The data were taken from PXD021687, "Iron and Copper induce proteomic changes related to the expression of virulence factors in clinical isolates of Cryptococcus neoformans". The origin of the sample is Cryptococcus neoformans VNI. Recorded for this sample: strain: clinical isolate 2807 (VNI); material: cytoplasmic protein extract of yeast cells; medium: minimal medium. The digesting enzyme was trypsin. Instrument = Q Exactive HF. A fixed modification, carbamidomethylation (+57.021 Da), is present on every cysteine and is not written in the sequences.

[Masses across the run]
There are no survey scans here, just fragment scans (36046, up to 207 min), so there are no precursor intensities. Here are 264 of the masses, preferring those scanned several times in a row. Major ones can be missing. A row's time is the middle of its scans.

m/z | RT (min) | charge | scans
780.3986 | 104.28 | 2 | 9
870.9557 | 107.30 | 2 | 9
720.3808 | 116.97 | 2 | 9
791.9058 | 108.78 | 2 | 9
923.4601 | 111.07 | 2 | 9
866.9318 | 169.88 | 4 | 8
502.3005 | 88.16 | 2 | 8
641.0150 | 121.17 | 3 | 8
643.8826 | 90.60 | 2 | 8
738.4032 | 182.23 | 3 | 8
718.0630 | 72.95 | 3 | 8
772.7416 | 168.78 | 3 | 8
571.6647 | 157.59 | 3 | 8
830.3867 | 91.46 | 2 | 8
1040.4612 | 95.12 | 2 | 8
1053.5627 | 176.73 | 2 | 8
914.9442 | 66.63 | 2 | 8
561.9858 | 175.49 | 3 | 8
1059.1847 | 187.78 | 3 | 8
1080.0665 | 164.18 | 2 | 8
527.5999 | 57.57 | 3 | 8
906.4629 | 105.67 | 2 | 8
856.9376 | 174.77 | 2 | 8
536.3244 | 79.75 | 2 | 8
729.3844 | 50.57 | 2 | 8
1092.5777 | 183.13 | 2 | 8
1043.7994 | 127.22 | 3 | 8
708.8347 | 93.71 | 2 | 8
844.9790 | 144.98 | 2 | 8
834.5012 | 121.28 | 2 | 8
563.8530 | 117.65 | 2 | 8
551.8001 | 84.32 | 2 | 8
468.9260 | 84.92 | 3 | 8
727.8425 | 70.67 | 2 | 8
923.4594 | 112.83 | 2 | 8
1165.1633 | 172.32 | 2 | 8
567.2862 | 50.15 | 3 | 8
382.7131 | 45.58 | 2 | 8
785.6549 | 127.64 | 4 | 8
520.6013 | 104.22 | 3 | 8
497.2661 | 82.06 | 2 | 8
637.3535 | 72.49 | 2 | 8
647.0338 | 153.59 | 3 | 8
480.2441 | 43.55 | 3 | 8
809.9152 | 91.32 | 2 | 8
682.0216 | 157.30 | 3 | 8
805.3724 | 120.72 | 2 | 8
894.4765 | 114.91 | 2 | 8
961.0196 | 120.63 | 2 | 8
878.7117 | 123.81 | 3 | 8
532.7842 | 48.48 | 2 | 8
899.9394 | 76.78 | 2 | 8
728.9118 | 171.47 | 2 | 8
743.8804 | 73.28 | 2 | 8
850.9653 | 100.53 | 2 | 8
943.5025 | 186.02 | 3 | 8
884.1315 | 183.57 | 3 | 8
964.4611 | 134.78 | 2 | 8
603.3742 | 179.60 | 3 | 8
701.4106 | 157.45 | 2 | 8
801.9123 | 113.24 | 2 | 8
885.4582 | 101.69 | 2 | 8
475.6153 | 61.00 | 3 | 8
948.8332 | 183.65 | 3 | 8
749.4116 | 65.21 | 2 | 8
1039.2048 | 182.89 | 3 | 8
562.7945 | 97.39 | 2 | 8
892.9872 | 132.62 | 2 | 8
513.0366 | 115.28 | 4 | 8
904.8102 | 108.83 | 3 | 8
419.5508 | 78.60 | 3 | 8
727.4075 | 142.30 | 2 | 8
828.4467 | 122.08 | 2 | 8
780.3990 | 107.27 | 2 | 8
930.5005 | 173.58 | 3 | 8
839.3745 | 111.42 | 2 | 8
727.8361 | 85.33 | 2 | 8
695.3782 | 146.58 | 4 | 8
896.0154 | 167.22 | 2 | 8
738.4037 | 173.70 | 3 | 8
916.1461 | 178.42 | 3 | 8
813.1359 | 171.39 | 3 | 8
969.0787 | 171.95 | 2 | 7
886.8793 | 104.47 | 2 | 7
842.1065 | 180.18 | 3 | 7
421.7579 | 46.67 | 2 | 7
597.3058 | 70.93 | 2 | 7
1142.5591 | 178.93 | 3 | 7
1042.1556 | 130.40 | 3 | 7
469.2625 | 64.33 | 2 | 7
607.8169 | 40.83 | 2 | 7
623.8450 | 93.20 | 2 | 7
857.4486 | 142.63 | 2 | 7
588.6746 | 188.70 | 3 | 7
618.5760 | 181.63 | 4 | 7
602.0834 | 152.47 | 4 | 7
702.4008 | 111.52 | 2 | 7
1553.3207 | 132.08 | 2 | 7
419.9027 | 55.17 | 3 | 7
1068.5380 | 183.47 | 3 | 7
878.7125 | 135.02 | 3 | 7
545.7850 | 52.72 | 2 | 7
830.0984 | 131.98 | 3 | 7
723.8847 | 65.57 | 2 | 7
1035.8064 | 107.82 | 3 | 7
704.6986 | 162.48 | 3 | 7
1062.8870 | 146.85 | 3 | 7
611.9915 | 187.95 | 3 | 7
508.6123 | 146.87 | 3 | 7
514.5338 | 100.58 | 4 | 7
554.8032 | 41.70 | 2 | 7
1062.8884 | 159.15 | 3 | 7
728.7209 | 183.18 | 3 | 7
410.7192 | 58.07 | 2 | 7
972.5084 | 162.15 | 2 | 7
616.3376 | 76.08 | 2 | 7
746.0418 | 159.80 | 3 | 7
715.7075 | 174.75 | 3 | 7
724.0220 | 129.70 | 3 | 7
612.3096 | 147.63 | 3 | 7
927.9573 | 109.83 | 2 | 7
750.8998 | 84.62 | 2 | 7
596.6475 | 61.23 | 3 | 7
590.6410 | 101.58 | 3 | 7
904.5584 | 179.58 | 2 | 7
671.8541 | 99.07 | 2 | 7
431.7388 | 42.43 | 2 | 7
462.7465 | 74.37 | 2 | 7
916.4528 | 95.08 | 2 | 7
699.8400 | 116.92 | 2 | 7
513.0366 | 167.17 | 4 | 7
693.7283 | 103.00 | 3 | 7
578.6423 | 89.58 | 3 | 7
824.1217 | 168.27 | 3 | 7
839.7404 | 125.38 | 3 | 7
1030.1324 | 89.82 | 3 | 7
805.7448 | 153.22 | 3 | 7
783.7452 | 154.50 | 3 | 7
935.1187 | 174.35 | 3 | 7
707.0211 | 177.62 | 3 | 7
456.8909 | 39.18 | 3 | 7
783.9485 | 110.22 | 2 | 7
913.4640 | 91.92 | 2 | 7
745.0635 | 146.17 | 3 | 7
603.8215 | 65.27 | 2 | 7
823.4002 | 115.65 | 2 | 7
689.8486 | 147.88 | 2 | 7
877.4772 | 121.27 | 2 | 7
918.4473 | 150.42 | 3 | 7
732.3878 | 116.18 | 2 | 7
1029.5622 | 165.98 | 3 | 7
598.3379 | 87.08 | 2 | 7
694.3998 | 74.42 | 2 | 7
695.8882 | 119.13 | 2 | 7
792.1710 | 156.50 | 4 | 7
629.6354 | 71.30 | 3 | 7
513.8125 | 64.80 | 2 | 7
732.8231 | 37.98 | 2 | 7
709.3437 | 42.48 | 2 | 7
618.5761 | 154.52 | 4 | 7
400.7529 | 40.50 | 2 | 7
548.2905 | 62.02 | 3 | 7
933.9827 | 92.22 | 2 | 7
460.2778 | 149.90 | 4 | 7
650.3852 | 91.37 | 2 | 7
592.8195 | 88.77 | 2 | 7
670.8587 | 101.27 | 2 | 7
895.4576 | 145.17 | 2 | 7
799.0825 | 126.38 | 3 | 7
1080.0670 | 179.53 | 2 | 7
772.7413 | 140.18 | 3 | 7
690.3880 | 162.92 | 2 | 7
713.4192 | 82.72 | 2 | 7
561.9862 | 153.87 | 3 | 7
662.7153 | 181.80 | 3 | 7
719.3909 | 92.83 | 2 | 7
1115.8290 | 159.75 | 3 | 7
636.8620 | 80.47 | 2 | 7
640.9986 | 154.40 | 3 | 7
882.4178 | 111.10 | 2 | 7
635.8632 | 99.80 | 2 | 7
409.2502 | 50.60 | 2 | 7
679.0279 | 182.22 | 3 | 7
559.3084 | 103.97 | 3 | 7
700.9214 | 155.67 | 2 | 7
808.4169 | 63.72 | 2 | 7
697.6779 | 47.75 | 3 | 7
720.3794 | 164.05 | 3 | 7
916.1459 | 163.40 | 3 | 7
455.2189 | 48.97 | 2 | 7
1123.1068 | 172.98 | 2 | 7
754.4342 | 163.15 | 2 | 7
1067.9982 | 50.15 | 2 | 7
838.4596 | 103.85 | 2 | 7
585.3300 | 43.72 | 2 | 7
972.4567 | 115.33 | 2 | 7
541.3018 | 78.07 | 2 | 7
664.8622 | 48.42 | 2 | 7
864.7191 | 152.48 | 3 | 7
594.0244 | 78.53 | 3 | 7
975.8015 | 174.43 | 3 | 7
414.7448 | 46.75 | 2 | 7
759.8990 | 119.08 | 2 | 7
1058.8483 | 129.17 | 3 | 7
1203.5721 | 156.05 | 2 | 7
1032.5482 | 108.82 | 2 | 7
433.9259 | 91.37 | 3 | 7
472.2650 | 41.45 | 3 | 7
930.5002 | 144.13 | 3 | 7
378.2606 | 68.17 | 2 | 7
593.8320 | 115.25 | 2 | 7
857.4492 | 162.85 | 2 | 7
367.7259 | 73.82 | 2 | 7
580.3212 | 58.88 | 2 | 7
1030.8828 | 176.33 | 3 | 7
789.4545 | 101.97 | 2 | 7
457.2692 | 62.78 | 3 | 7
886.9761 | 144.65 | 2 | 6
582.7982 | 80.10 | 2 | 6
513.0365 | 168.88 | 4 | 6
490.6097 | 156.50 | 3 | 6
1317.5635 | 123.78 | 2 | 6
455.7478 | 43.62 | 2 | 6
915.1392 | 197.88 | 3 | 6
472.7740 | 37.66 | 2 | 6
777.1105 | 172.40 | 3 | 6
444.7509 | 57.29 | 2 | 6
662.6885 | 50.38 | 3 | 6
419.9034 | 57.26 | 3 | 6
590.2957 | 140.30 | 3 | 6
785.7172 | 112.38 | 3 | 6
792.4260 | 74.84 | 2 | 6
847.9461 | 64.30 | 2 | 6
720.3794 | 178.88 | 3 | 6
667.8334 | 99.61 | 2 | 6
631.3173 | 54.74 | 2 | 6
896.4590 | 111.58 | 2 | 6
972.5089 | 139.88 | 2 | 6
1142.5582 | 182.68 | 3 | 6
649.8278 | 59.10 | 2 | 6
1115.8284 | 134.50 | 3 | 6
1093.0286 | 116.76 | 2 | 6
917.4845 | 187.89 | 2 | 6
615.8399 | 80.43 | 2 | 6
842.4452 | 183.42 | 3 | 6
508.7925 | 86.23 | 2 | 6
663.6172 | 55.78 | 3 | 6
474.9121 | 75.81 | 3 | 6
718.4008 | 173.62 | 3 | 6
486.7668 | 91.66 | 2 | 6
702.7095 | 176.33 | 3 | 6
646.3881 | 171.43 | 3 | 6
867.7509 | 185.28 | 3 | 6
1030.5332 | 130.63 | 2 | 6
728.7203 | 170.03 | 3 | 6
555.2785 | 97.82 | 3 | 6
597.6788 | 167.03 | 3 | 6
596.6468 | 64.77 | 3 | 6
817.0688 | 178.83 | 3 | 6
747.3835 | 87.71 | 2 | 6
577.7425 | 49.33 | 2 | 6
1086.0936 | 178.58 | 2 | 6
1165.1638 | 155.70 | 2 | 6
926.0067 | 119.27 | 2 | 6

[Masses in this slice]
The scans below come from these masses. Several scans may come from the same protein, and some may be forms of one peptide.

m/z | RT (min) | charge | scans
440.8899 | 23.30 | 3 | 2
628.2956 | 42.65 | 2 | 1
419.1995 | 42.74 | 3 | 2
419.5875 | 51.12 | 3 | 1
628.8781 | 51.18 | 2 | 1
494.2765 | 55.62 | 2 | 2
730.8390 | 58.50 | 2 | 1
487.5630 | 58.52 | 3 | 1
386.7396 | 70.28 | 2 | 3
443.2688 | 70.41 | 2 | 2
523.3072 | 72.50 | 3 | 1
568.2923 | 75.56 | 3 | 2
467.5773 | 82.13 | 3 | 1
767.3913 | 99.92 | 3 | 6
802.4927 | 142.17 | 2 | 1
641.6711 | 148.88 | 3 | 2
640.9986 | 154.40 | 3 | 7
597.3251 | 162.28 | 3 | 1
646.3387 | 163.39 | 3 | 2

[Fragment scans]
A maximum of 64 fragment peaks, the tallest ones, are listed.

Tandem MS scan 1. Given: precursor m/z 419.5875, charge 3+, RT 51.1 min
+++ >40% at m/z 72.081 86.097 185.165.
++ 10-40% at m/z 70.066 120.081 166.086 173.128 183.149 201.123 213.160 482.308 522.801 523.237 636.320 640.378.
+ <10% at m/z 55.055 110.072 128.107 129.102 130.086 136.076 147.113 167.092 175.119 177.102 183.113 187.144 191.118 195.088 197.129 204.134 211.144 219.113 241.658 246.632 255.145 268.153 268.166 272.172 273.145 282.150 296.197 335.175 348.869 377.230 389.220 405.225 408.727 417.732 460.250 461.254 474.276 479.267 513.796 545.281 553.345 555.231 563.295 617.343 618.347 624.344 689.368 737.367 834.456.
Annotation: 185.165 a2; 86.097 imm. L/I; 72.081 imm. V; 522.801 y10^2+; 213.160 b2; 482.308 y4; 70.066 imm. P; 183.149 int(IP-CO); 640.378 y6; 417.732 y8^2+; 272.172 y2; 211.144 int(IP); 513.796 y10-H2O^2+; 110.072 imm. H; 553.345 y5; 195.088 int(GH); 405.225 int(PIGH); 474.276 y9^2+; 241.658 y4^2+; 389.220 y7^2+; 834.456 y8; 563.295 int(PIGHSA); 255.145 y2-NH3; 348.869 y10^3+; 268.166 int(PIG); 167.092 int(GH-CO); 175.119 y1; 408.727 y8-H2O^2+
Possible peptides:
1) VIPIGHSAPLPR - 0.99
Protein: SH3 domain-containing protein (CNAG_00398, J9VGR1)

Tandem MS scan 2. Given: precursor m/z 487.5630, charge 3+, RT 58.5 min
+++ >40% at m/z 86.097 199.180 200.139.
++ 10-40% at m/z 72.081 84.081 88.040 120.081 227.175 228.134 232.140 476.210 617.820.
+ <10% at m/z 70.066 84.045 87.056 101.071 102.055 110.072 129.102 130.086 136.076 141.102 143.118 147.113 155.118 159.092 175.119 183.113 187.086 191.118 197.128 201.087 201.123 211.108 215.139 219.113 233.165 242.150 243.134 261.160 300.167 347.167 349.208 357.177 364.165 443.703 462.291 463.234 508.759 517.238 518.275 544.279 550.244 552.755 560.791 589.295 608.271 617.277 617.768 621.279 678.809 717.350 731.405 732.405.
Annotation: 86.097 imm. L/I; 200.139 a2; 120.081 imm. F; 84.081 imm. K-NH3; 228.134 b2; 608.271 y10-H2O^2+; 129.102 y1-H2O; 87.056 a1; 617.277 y10^2+; 364.165 y3; 159.092 imm. W; 552.755 y9^2+; 147.113 y1; 243.134 int(LE); 191.118 int(AF-CO); 110.072 imm. H; 215.139 int(LE-CO); 443.703 y7^2+; 219.113 int(AF); 102.055 imm. E; 550.244 y4; 621.279 y5; 101.071 imm. Q; 517.238 y8^2+; 84.045 imm. E-H2O; 211.108 b2-NH3; 130.086 y1-NH3; 201.087 int(EA); 357.177 b3
Possible peptides:
1) NLEAFHQAWGCK - 0.99
Protein: Endothelin-converting enzyme (CNAG_03935, J9VP38)

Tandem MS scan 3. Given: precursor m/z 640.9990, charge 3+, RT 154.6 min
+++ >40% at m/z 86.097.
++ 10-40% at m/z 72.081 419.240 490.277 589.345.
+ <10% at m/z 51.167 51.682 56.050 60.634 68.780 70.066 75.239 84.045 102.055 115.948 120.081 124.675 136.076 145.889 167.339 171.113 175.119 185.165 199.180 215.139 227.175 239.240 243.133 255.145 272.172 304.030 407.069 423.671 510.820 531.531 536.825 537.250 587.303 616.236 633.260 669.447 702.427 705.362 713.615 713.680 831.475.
Annotation: none made
Possible peptides: unassigned

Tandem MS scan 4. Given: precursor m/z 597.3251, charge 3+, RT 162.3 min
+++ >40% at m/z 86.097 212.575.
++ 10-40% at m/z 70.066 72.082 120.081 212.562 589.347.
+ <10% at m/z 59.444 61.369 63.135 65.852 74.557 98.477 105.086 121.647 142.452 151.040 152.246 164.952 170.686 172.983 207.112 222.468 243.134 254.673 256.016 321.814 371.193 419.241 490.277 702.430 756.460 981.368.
Annotation: none made
Possible peptides: unidentified

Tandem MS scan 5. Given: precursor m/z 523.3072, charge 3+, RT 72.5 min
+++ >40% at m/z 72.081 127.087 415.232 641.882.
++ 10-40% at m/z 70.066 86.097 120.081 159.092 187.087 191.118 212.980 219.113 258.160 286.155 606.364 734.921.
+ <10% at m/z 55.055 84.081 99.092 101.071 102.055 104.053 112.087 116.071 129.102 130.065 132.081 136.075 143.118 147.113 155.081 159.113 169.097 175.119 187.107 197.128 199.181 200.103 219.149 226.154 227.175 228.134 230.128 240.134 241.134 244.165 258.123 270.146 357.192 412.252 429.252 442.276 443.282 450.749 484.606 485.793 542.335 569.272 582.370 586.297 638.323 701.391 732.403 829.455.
Annotation: 415.232 y4-NH3; 72.081 imm. V; 641.882 y12^2+; 258.160 a2; 286.155 b2; 86.097 imm. L/I; 70.066 imm. P; 606.364 y11^2+; 734.921 y13^2+; 159.092 imm. W; 542.335 y10^2+; 485.793 y9^2+; 429.252 y8^2+; 199.181 int(LI-CO); 159.113 int(VS-CO); 187.107 int(VS); 357.192 b3; 227.175 int(LI); 701.391 y7; 175.119 y1; 101.071 imm. Q; 200.103 int(AQ); 258.123 int(WA); 230.128 int(WA-CO); 169.097 int(PA); 112.087 imm. R-NH3; 270.146 int(PAT)
Possible peptides:
1) VWAQLIRPATAVSR - 0.99
Protein: Endothelin-converting enzyme (CNAG_03935, J9VP38)

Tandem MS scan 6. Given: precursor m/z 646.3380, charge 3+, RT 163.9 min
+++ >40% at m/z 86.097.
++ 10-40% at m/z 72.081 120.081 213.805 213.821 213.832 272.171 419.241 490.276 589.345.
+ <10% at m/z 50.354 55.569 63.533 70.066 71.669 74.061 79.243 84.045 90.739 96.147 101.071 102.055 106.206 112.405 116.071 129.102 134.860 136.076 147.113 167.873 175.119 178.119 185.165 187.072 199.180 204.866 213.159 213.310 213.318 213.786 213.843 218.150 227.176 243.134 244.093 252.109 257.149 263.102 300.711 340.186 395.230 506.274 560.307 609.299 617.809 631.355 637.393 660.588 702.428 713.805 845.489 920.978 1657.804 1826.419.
Annotation: none made
Possible peptides: no reliable match

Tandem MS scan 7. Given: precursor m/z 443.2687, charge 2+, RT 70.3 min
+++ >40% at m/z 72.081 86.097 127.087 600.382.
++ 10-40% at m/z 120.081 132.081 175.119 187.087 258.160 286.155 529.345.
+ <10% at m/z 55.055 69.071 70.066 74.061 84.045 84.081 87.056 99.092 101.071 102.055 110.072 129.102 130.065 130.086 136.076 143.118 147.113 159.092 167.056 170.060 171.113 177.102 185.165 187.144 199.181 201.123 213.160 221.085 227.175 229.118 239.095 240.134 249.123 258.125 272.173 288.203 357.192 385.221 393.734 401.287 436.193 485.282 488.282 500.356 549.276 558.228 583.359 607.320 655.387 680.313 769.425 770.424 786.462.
Compared with scan 5, the neutral mass is about 682.38 Da lighter. The peaks in common include scan 5's b2, b3 and y1. Moved by the same mass, divided by the ion's charge: scan 5's y13^2+ to 393.734 (y6^2+ here).
Annotation: 600.382 y5; 72.081 imm. V; 86.097 imm. L/I; 258.160 a2; 286.155 b2; 529.345 y4; 175.119 y1; 159.092 imm. W; 786.462 y6; 199.181 int(LI-CO); 385.221 y6-NH3^2+; 401.287 y3; 393.734 y6^2+; 288.203 y2; 258.125 int(WA); 357.192 b3; 227.175 int(LI); 101.071 imm. Q; 84.045 imm. Q-NH3; 583.359 y5-NH3
Possible peptides:
1) VWAQLIR - 0.99
Protein: Endothelin-converting enzyme (CNAG_03935, J9VP38)

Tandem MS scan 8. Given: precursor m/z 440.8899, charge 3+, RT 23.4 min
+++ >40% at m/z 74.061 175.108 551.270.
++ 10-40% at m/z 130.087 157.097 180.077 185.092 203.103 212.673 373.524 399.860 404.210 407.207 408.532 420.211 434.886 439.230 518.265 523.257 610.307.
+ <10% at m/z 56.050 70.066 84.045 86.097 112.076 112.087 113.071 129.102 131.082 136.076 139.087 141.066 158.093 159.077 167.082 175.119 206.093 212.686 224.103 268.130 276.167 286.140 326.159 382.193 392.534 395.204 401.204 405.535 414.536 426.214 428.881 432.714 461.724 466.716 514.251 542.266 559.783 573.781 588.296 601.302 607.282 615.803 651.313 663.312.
Annotation: none made
Possible peptides: none found

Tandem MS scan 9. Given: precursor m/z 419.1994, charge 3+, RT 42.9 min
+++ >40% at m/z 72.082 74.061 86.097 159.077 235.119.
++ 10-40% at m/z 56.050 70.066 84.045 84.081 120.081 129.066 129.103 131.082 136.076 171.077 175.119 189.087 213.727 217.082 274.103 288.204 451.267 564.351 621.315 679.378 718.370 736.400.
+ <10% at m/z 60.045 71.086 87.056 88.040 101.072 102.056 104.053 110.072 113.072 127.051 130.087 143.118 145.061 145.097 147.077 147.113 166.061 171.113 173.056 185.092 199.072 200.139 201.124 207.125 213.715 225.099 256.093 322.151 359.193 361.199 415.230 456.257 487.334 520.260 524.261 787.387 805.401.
Annotation: 74.061 a1; 70.066 imm. P; 189.087 a2; 217.082 b2; 621.315 y4; 175.119 y1; 136.076 imm. Y; 718.370 y5; 520.260 y8^2+; 110.072 imm. H; 524.261 y3; 322.151 int(PHS); 805.401 y6; 361.199 y2; 60.045 imm. S; 199.072 b2-H2O; 88.040 imm. D; 787.387 y6-H2O
Possible peptides:
1) TDPHSPPYWR - 0.99
Protein: Endothelin-converting enzyme (CNAG_03935, J9VP38)

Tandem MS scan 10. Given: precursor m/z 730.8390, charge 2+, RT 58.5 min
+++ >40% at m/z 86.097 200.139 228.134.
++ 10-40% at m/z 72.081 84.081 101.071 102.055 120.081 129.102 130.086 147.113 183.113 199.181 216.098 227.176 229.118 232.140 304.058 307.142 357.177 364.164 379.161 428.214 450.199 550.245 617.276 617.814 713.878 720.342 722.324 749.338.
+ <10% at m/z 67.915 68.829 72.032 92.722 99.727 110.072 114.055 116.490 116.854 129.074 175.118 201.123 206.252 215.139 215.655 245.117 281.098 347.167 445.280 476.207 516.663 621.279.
The same neutral mass as scan 2, in a different charge state and at about the same time. Recurring here: scan 2's b2, b3, y1, y3, y4, y5 and y10^2+.
Annotation: 200.139 a2; 228.134 b2; 86.097 imm. L/I; 357.177 b3; 147.113 y1; 364.164 y3; 428.214 b4; 129.102 y1-H2O; 102.055 imm. E; 101.071 imm. Q; 550.245 y4; 307.142 y2; 617.276 y10^2+; 722.324 p-NH3^2+; 120.081 imm. F; 84.081 imm. K-NH3; 749.338 y6; 130.086 y1-NH3; 621.279 y5; 110.072 imm. H
Possible peptides:
1) NLEAFHQAWGCK - 0.99
Protein: Endothelin-converting enzyme (CNAG_03935, J9VP38)

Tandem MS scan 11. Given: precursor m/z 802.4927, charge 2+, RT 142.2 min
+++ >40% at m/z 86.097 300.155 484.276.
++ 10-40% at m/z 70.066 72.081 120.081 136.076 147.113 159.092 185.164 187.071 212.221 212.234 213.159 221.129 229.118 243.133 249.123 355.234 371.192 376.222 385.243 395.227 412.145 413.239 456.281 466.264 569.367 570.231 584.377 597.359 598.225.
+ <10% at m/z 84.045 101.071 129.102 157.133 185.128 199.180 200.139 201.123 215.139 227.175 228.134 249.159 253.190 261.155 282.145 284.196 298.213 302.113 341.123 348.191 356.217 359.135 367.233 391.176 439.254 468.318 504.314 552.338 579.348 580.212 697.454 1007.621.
Annotation: 86.097 imm. L/I; 484.276 b5; 300.155 b3; 584.377 y5; 466.264 b5-H2O; 72.081 imm. V; 597.359 b6; 185.164 int(VL-CO); 456.281 a5; 213.159 int(VL); 385.243 a4; 395.227 b4-H2O; 413.239 b4; 569.367 a6; 70.066 imm. P; 355.234 int(GLIA); 187.071 b2; 147.113 y1; 1007.621 y9; 261.155 y2; 552.338 y10-NH3^2+; 200.139 int(LN-CO); 84.045 imm. E-H2O; 298.213 int(LIA); 185.128 int(IA); 579.348 b6-H2O; 504.314 y9^2+; 129.102 y1-H2O; 228.134 int(LN); 199.180 int(LI-CO); 227.175 int(LI); 284.196 int(GLI); 282.145 b3-H2O; 157.133 int(IA-CO); 697.454 y6
Possible peptides:
1) EGLIALPNVLPLLNK - 0.99
Protein: Glycerol-1-phosphatase (CNAG_06122, J9VV46)

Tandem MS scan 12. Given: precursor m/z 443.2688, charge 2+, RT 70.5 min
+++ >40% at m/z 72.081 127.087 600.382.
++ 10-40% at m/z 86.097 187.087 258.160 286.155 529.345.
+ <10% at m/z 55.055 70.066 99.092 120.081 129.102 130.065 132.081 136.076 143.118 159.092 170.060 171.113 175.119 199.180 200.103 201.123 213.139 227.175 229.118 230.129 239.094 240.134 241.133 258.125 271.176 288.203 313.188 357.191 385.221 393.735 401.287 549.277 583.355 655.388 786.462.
Same precursor as scan 7 and at about the same time. Recurring here: scan 7's b3, y1, y2, y3, y4, y5, y6 and y6^2+.
Annotation: 600.382 y5; 72.081 imm. V; 258.160 a2; 286.155 b2; 86.097 imm. L/I; 529.345 y4; 786.462 y6; 159.092 imm. W; 175.119 y1; 401.287 y3; 385.221 y6-NH3^2+; 393.735 y6^2+; 288.203 y2; 199.180 int(LI-CO); 357.191 b3; 258.125 int(WA); 583.355 y5-NH3; 313.188 int(AQL); 227.175 int(LI); 200.103 int(AQ); 271.176 y2-NH3; 230.129 int(WA-CO)
Possible peptides:
1) VWAQLIR - 0.99
Protein: Endothelin-converting enzyme (CNAG_03935, J9VP38)

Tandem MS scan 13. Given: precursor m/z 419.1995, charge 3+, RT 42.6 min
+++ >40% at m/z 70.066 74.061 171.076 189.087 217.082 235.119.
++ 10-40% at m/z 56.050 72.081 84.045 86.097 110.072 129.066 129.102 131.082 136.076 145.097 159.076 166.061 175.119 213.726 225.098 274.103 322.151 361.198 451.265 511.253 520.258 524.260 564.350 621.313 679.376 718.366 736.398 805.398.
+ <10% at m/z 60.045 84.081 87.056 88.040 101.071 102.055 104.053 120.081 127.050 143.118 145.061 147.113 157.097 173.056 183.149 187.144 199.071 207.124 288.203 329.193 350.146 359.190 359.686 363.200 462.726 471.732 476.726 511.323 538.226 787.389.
The same precursor as scan 9 and at about the same time. Recurring here: scan 9's b2, y1, y2, y3, y4, y5, y6 and y8^2+.
Annotation: 235.119 int(PH); 74.061 a1; 189.087 a2; 70.066 imm. P; 217.082 b2; 718.366 y5; 621.313 y4; 175.119 y1; 524.260 y3; 361.198 y2; 805.398 y6; 520.258 y8^2+; 322.151 int(PHS); 225.098 int(HS); 136.076 imm. Y; 511.253 y8-H2O^2+; 110.072 imm. H; 471.732 y7^2+; 207.124 int(PH-CO); 199.071 b2-H2O; 359.686 y5^2+; 787.389 y6-H2O; 88.040 imm. D; 462.726 y7-H2O^2+; 60.045 imm. S; 350.146 int(DPH); 538.226 b5
Possible peptides:
1) TDPHSPPYWR - 0.99
Protein: Endothelin-converting enzyme (CNAG_03935, J9VP38)

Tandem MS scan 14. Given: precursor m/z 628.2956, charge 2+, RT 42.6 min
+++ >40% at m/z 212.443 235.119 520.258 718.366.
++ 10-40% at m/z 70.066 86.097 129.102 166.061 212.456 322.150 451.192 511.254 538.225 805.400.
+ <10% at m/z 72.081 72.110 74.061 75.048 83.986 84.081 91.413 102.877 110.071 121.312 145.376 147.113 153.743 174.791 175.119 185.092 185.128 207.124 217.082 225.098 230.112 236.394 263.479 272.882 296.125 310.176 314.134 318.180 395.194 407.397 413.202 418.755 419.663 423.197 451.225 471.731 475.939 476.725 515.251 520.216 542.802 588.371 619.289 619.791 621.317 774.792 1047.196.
The same neutral mass as scan 13, at another charge and at about the same time. Shared peaks include that scan's b2, b5, y1, y4, y5, y6, y7^2+ and y8^2+.
Annotation: 520.258 y8^2+; 718.366 y5; 322.150 int(PHS); 70.066 imm. P; 805.400 y6; 511.254 y8-H2O^2+; 538.225 b5; 451.192 b4; 110.071 imm. H; 471.731 y7^2+; 314.134 b3; 175.119 y1; 423.197 a4; 74.061 a1; 217.082 b2; 520.216 b5-H2O; 619.289 p-H2O^2+; 621.317 y4; 296.125 b3-H2O
Possible peptides:
1) TDPHSPPYWR - 0.99
Protein: Endothelin-converting enzyme (CNAG_03935, J9VP38)

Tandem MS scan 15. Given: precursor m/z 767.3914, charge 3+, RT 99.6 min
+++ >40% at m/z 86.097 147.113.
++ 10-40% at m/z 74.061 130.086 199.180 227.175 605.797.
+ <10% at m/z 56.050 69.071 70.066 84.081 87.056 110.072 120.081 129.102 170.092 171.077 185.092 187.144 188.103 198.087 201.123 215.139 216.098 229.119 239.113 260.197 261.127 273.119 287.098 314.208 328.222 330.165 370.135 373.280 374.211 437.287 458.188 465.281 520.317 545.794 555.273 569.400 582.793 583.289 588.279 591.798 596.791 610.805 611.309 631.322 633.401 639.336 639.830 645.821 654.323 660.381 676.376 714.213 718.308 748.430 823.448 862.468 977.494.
Annotation: none made
Possible peptides: no peptide assigned

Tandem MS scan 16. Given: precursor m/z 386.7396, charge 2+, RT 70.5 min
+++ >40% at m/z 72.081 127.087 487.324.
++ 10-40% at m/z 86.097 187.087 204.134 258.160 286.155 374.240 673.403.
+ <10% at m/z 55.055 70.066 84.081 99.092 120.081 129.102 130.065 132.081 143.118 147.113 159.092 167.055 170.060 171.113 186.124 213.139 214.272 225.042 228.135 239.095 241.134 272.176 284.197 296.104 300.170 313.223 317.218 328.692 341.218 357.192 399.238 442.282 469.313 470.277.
Annotation: 72.081 imm. V; 487.324 y5; 258.160 a2; 286.155 b2; 374.240 y4; 673.403 y6; 204.134 y2; 86.097 imm. L/I; 129.102 y1-H2O; 159.092 imm. W; 317.218 y3; 186.124 y2-H2O; 147.113 y1; 84.081 imm. K-NH3; 357.192 int(WLG); 328.692 y6-NH3^2+; 300.170 int(WL); 272.176 int(WL-CO); 341.218 int(LGLG); 143.118 int(LG-CO); 228.135 int(GLG); 284.197 int(LGL); 171.113 int(LG); 470.277 int(WLGL); 399.238 b3
Possible peptides:
1) VWLGLGK - 0.99
Protein: Endothelin-converting enzyme (CNAG_03935, J9VP38)

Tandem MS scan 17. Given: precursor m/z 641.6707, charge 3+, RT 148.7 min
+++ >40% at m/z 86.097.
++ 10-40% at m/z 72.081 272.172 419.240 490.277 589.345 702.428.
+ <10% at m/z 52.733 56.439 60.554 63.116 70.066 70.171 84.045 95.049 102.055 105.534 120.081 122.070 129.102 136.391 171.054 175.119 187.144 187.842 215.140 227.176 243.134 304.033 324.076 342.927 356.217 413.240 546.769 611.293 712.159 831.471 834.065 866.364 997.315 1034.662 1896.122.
Annotation: none made
Possible peptides: unknown

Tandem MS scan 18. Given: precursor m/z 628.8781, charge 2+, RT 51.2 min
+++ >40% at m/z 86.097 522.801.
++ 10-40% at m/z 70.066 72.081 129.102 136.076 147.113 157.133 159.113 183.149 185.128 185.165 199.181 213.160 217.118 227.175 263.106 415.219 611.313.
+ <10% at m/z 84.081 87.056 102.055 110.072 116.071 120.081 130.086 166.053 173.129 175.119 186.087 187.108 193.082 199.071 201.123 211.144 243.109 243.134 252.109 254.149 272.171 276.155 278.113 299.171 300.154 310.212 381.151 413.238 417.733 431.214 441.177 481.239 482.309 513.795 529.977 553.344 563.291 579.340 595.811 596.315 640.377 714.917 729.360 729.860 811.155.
Same neutral mass as scan 1, in a different charge state and at about the same time. The peaks in common include scan 1's b2, y1, y2, y4, y5, y6, y8^2+ and y10^2+.
Annotation: 522.801 y10^2+; 86.097 imm. L/I; 185.165 a2; 72.081 imm. V; 213.160 b2; 70.066 imm. P; 183.149 int(IP-CO); 110.072 imm. H; 513.795 y10-H2O^2+; 640.377 y6; 482.309 y4; 175.119 y1; 417.733 y8^2+; 310.212 b3; 211.144 int(IP); 553.344 y5; 272.171 y2; 563.291 int(PIGHSA); 579.340 y11^2+
Possible peptides:
1) VIPIGHSAPLPR - 0.99
Protein: SH3 domain-containing protein (CNAG_00398, J9VGR1)

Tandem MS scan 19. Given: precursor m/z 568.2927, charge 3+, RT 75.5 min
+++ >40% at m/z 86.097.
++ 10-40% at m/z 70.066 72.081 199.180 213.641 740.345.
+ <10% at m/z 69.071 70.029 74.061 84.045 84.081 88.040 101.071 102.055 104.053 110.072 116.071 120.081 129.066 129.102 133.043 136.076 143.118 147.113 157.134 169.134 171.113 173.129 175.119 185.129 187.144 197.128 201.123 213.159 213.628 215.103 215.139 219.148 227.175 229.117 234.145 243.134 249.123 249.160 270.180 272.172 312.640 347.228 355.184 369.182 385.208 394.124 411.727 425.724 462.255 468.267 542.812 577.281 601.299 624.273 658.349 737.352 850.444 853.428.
Annotation: none made
Possible peptides: unknown

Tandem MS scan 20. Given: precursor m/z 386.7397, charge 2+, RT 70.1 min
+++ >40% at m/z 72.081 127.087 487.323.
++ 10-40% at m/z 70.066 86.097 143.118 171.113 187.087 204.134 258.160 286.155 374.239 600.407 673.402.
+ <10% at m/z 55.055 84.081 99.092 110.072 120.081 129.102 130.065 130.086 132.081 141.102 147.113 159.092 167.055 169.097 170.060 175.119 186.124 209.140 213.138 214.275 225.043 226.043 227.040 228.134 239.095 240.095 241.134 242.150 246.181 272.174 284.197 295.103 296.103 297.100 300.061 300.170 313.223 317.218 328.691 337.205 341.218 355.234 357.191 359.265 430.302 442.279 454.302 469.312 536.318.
The same precursor as scan 16 and at about the same time. The peaks in common include that scan's b2, y1, y2, y3, y4, y5 and y6.
Annotation: 72.081 imm. V; 487.323 y5; 143.118 int(LG-CO); 286.155 b2; 258.160 a2; 86.097 imm. L/I; 374.239 y4; 673.402 y6; 204.134 y2; 171.113 int(LG); 159.092 imm. W; 129.102 y1-H2O; 147.113 y1; 317.218 y3; 186.124 y2-H2O; 84.081 imm. K-NH3; 341.218 int(LGLG); 130.086 y1-NH3; 228.134 int(GLG); 272.174 int(WL-CO); 328.691 y6-NH3^2+; 357.191 int(WLG); 300.170 int(WL); 337.205 y6^2+; 284.197 int(LGL)
Possible peptides:
1) VWLGLGK - 0.99
Protein: Endothelin-converting enzyme (CNAG_03935, J9VP38)

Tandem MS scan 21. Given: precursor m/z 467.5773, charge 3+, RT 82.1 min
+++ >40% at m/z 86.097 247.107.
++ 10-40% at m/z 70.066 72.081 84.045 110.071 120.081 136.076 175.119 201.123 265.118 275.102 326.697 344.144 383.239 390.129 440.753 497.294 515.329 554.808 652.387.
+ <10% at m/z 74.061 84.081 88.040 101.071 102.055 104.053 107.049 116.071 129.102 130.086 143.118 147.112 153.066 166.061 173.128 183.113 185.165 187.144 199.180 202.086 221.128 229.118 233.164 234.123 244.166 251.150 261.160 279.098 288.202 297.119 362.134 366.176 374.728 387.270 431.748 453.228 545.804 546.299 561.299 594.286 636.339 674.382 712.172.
Annotation: 86.097 imm. L/I; 136.076 imm. Y; 554.808 y9^2+; 440.753 y7^2+; 201.123 int(DL-CO); 275.102 b2-H2O; 515.329 y4; 326.697 y5^2+; 72.081 imm. V; 265.118 a2; 383.239 y6^2+; 110.071 imm. H; 497.294 y8^2+; 175.119 y1; 652.387 y5; 390.129 b3-H2O; 84.045 imm. E-H2O; 344.144 int(DLD); 102.055 a1; 229.118 int(DL); 88.040 imm. D; 387.270 y3; 288.202 y2; 546.299 y9-NH3^2+; 251.150 int(LH); 366.176 int(DLH); 545.804 y9-H2O^2+; 101.071 imm. Q; 279.098 int(YD); 431.748 y7-H2O^2+; 374.728 y6-NH3^2+; 636.339 y10^2+
Possible peptides:
1) EYDLDLHQVLR - 0.99
Protein: Glycerol-1-phosphatase (CNAG_06122, J9VV46)

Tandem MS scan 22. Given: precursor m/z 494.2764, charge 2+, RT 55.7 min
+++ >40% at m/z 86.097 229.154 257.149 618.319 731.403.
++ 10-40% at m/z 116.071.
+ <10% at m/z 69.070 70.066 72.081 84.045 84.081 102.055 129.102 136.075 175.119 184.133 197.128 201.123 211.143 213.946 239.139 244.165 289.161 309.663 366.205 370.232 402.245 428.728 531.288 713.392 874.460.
Annotation: 229.154 a2; 257.149 b2; 86.097 imm. L/I; 731.403 y6; 618.319 y5; 402.245 y3; 531.288 y4; 370.232 b3; 428.728 y7-H2O^2+; 874.460 y7; 289.161 y2; 175.119 y1; 201.123 int(IS); 239.139 b2-H2O; 102.055 imm. E; 84.045 imm. E-H2O; 713.392 y6-H2O; 309.663 y5^2+; 366.205 y6^2+
Possible peptides:
1) IE(me)ISELNR - 0.90
Protein: Keratin, type II cytoskeletal 1 (KRT1, P04264, Homo sapiens) (or a close relative), a common contaminant

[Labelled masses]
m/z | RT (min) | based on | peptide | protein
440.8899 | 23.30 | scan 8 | unknown | -
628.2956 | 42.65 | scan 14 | TDPHSPPYWR | Endothelin-converting enzyme (J9VP38)
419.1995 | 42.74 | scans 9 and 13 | TDPHSPPYWR | Endothelin-converting enzyme (J9VP38)
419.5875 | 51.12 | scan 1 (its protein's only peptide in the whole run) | VIPIGHSAPLPR | SH3 domain-containing protein (J9VGR1) (rests on one peptide)
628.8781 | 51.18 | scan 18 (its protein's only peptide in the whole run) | VIPIGHSAPLPR | SH3 domain-containing protein (J9VGR1) (rests on one peptide)
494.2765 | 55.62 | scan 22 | IE(me)ISELNR | KRT1 of Homo sapiens (or a close relative), a contaminant
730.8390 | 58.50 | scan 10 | NLEAFHQAWGCK | Endothelin-converting enzyme (J9VP38)
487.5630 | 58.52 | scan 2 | NLEAFHQAWGCK | Endothelin-converting enzyme (J9VP38)
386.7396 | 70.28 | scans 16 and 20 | VWLGLGK | Endothelin-converting enzyme (J9VP38)
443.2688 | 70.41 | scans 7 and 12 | VWAQLIR | Endothelin-converting enzyme (J9VP38)
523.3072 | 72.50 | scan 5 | VWAQLIRPATAVSR | Endothelin-converting enzyme (J9VP38)
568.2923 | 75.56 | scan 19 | unknown | -
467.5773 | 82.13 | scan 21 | EYDLDLHQVLR | Glycerol-1-phosphatase (J9VV46)
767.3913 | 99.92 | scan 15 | unknown | -
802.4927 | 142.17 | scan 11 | EGLIALPNVLPLLNK | Glycerol-1-phosphatase (J9VV46)
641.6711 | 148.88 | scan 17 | unknown | -
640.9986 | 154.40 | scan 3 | unknown | -
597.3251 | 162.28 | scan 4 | unknown | -
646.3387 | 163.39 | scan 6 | unknown | -

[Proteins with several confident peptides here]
- Scans 2, 5, 7, 9, 10, 12, 13, 14, 16 and 20: 5 peptides of Endothelin-converting enzyme (CNAG_03935, J9VP38). These scans cover residues 686-692, 858-871, 874-883 and 890-901 of its 917 residues.
- Scans 11 and 21: 2 peptides of Glycerol-1-phosphatase (CNAG_06122, J9VV46). These scans cover residues 37-47 and 94-108 of its 237 residues.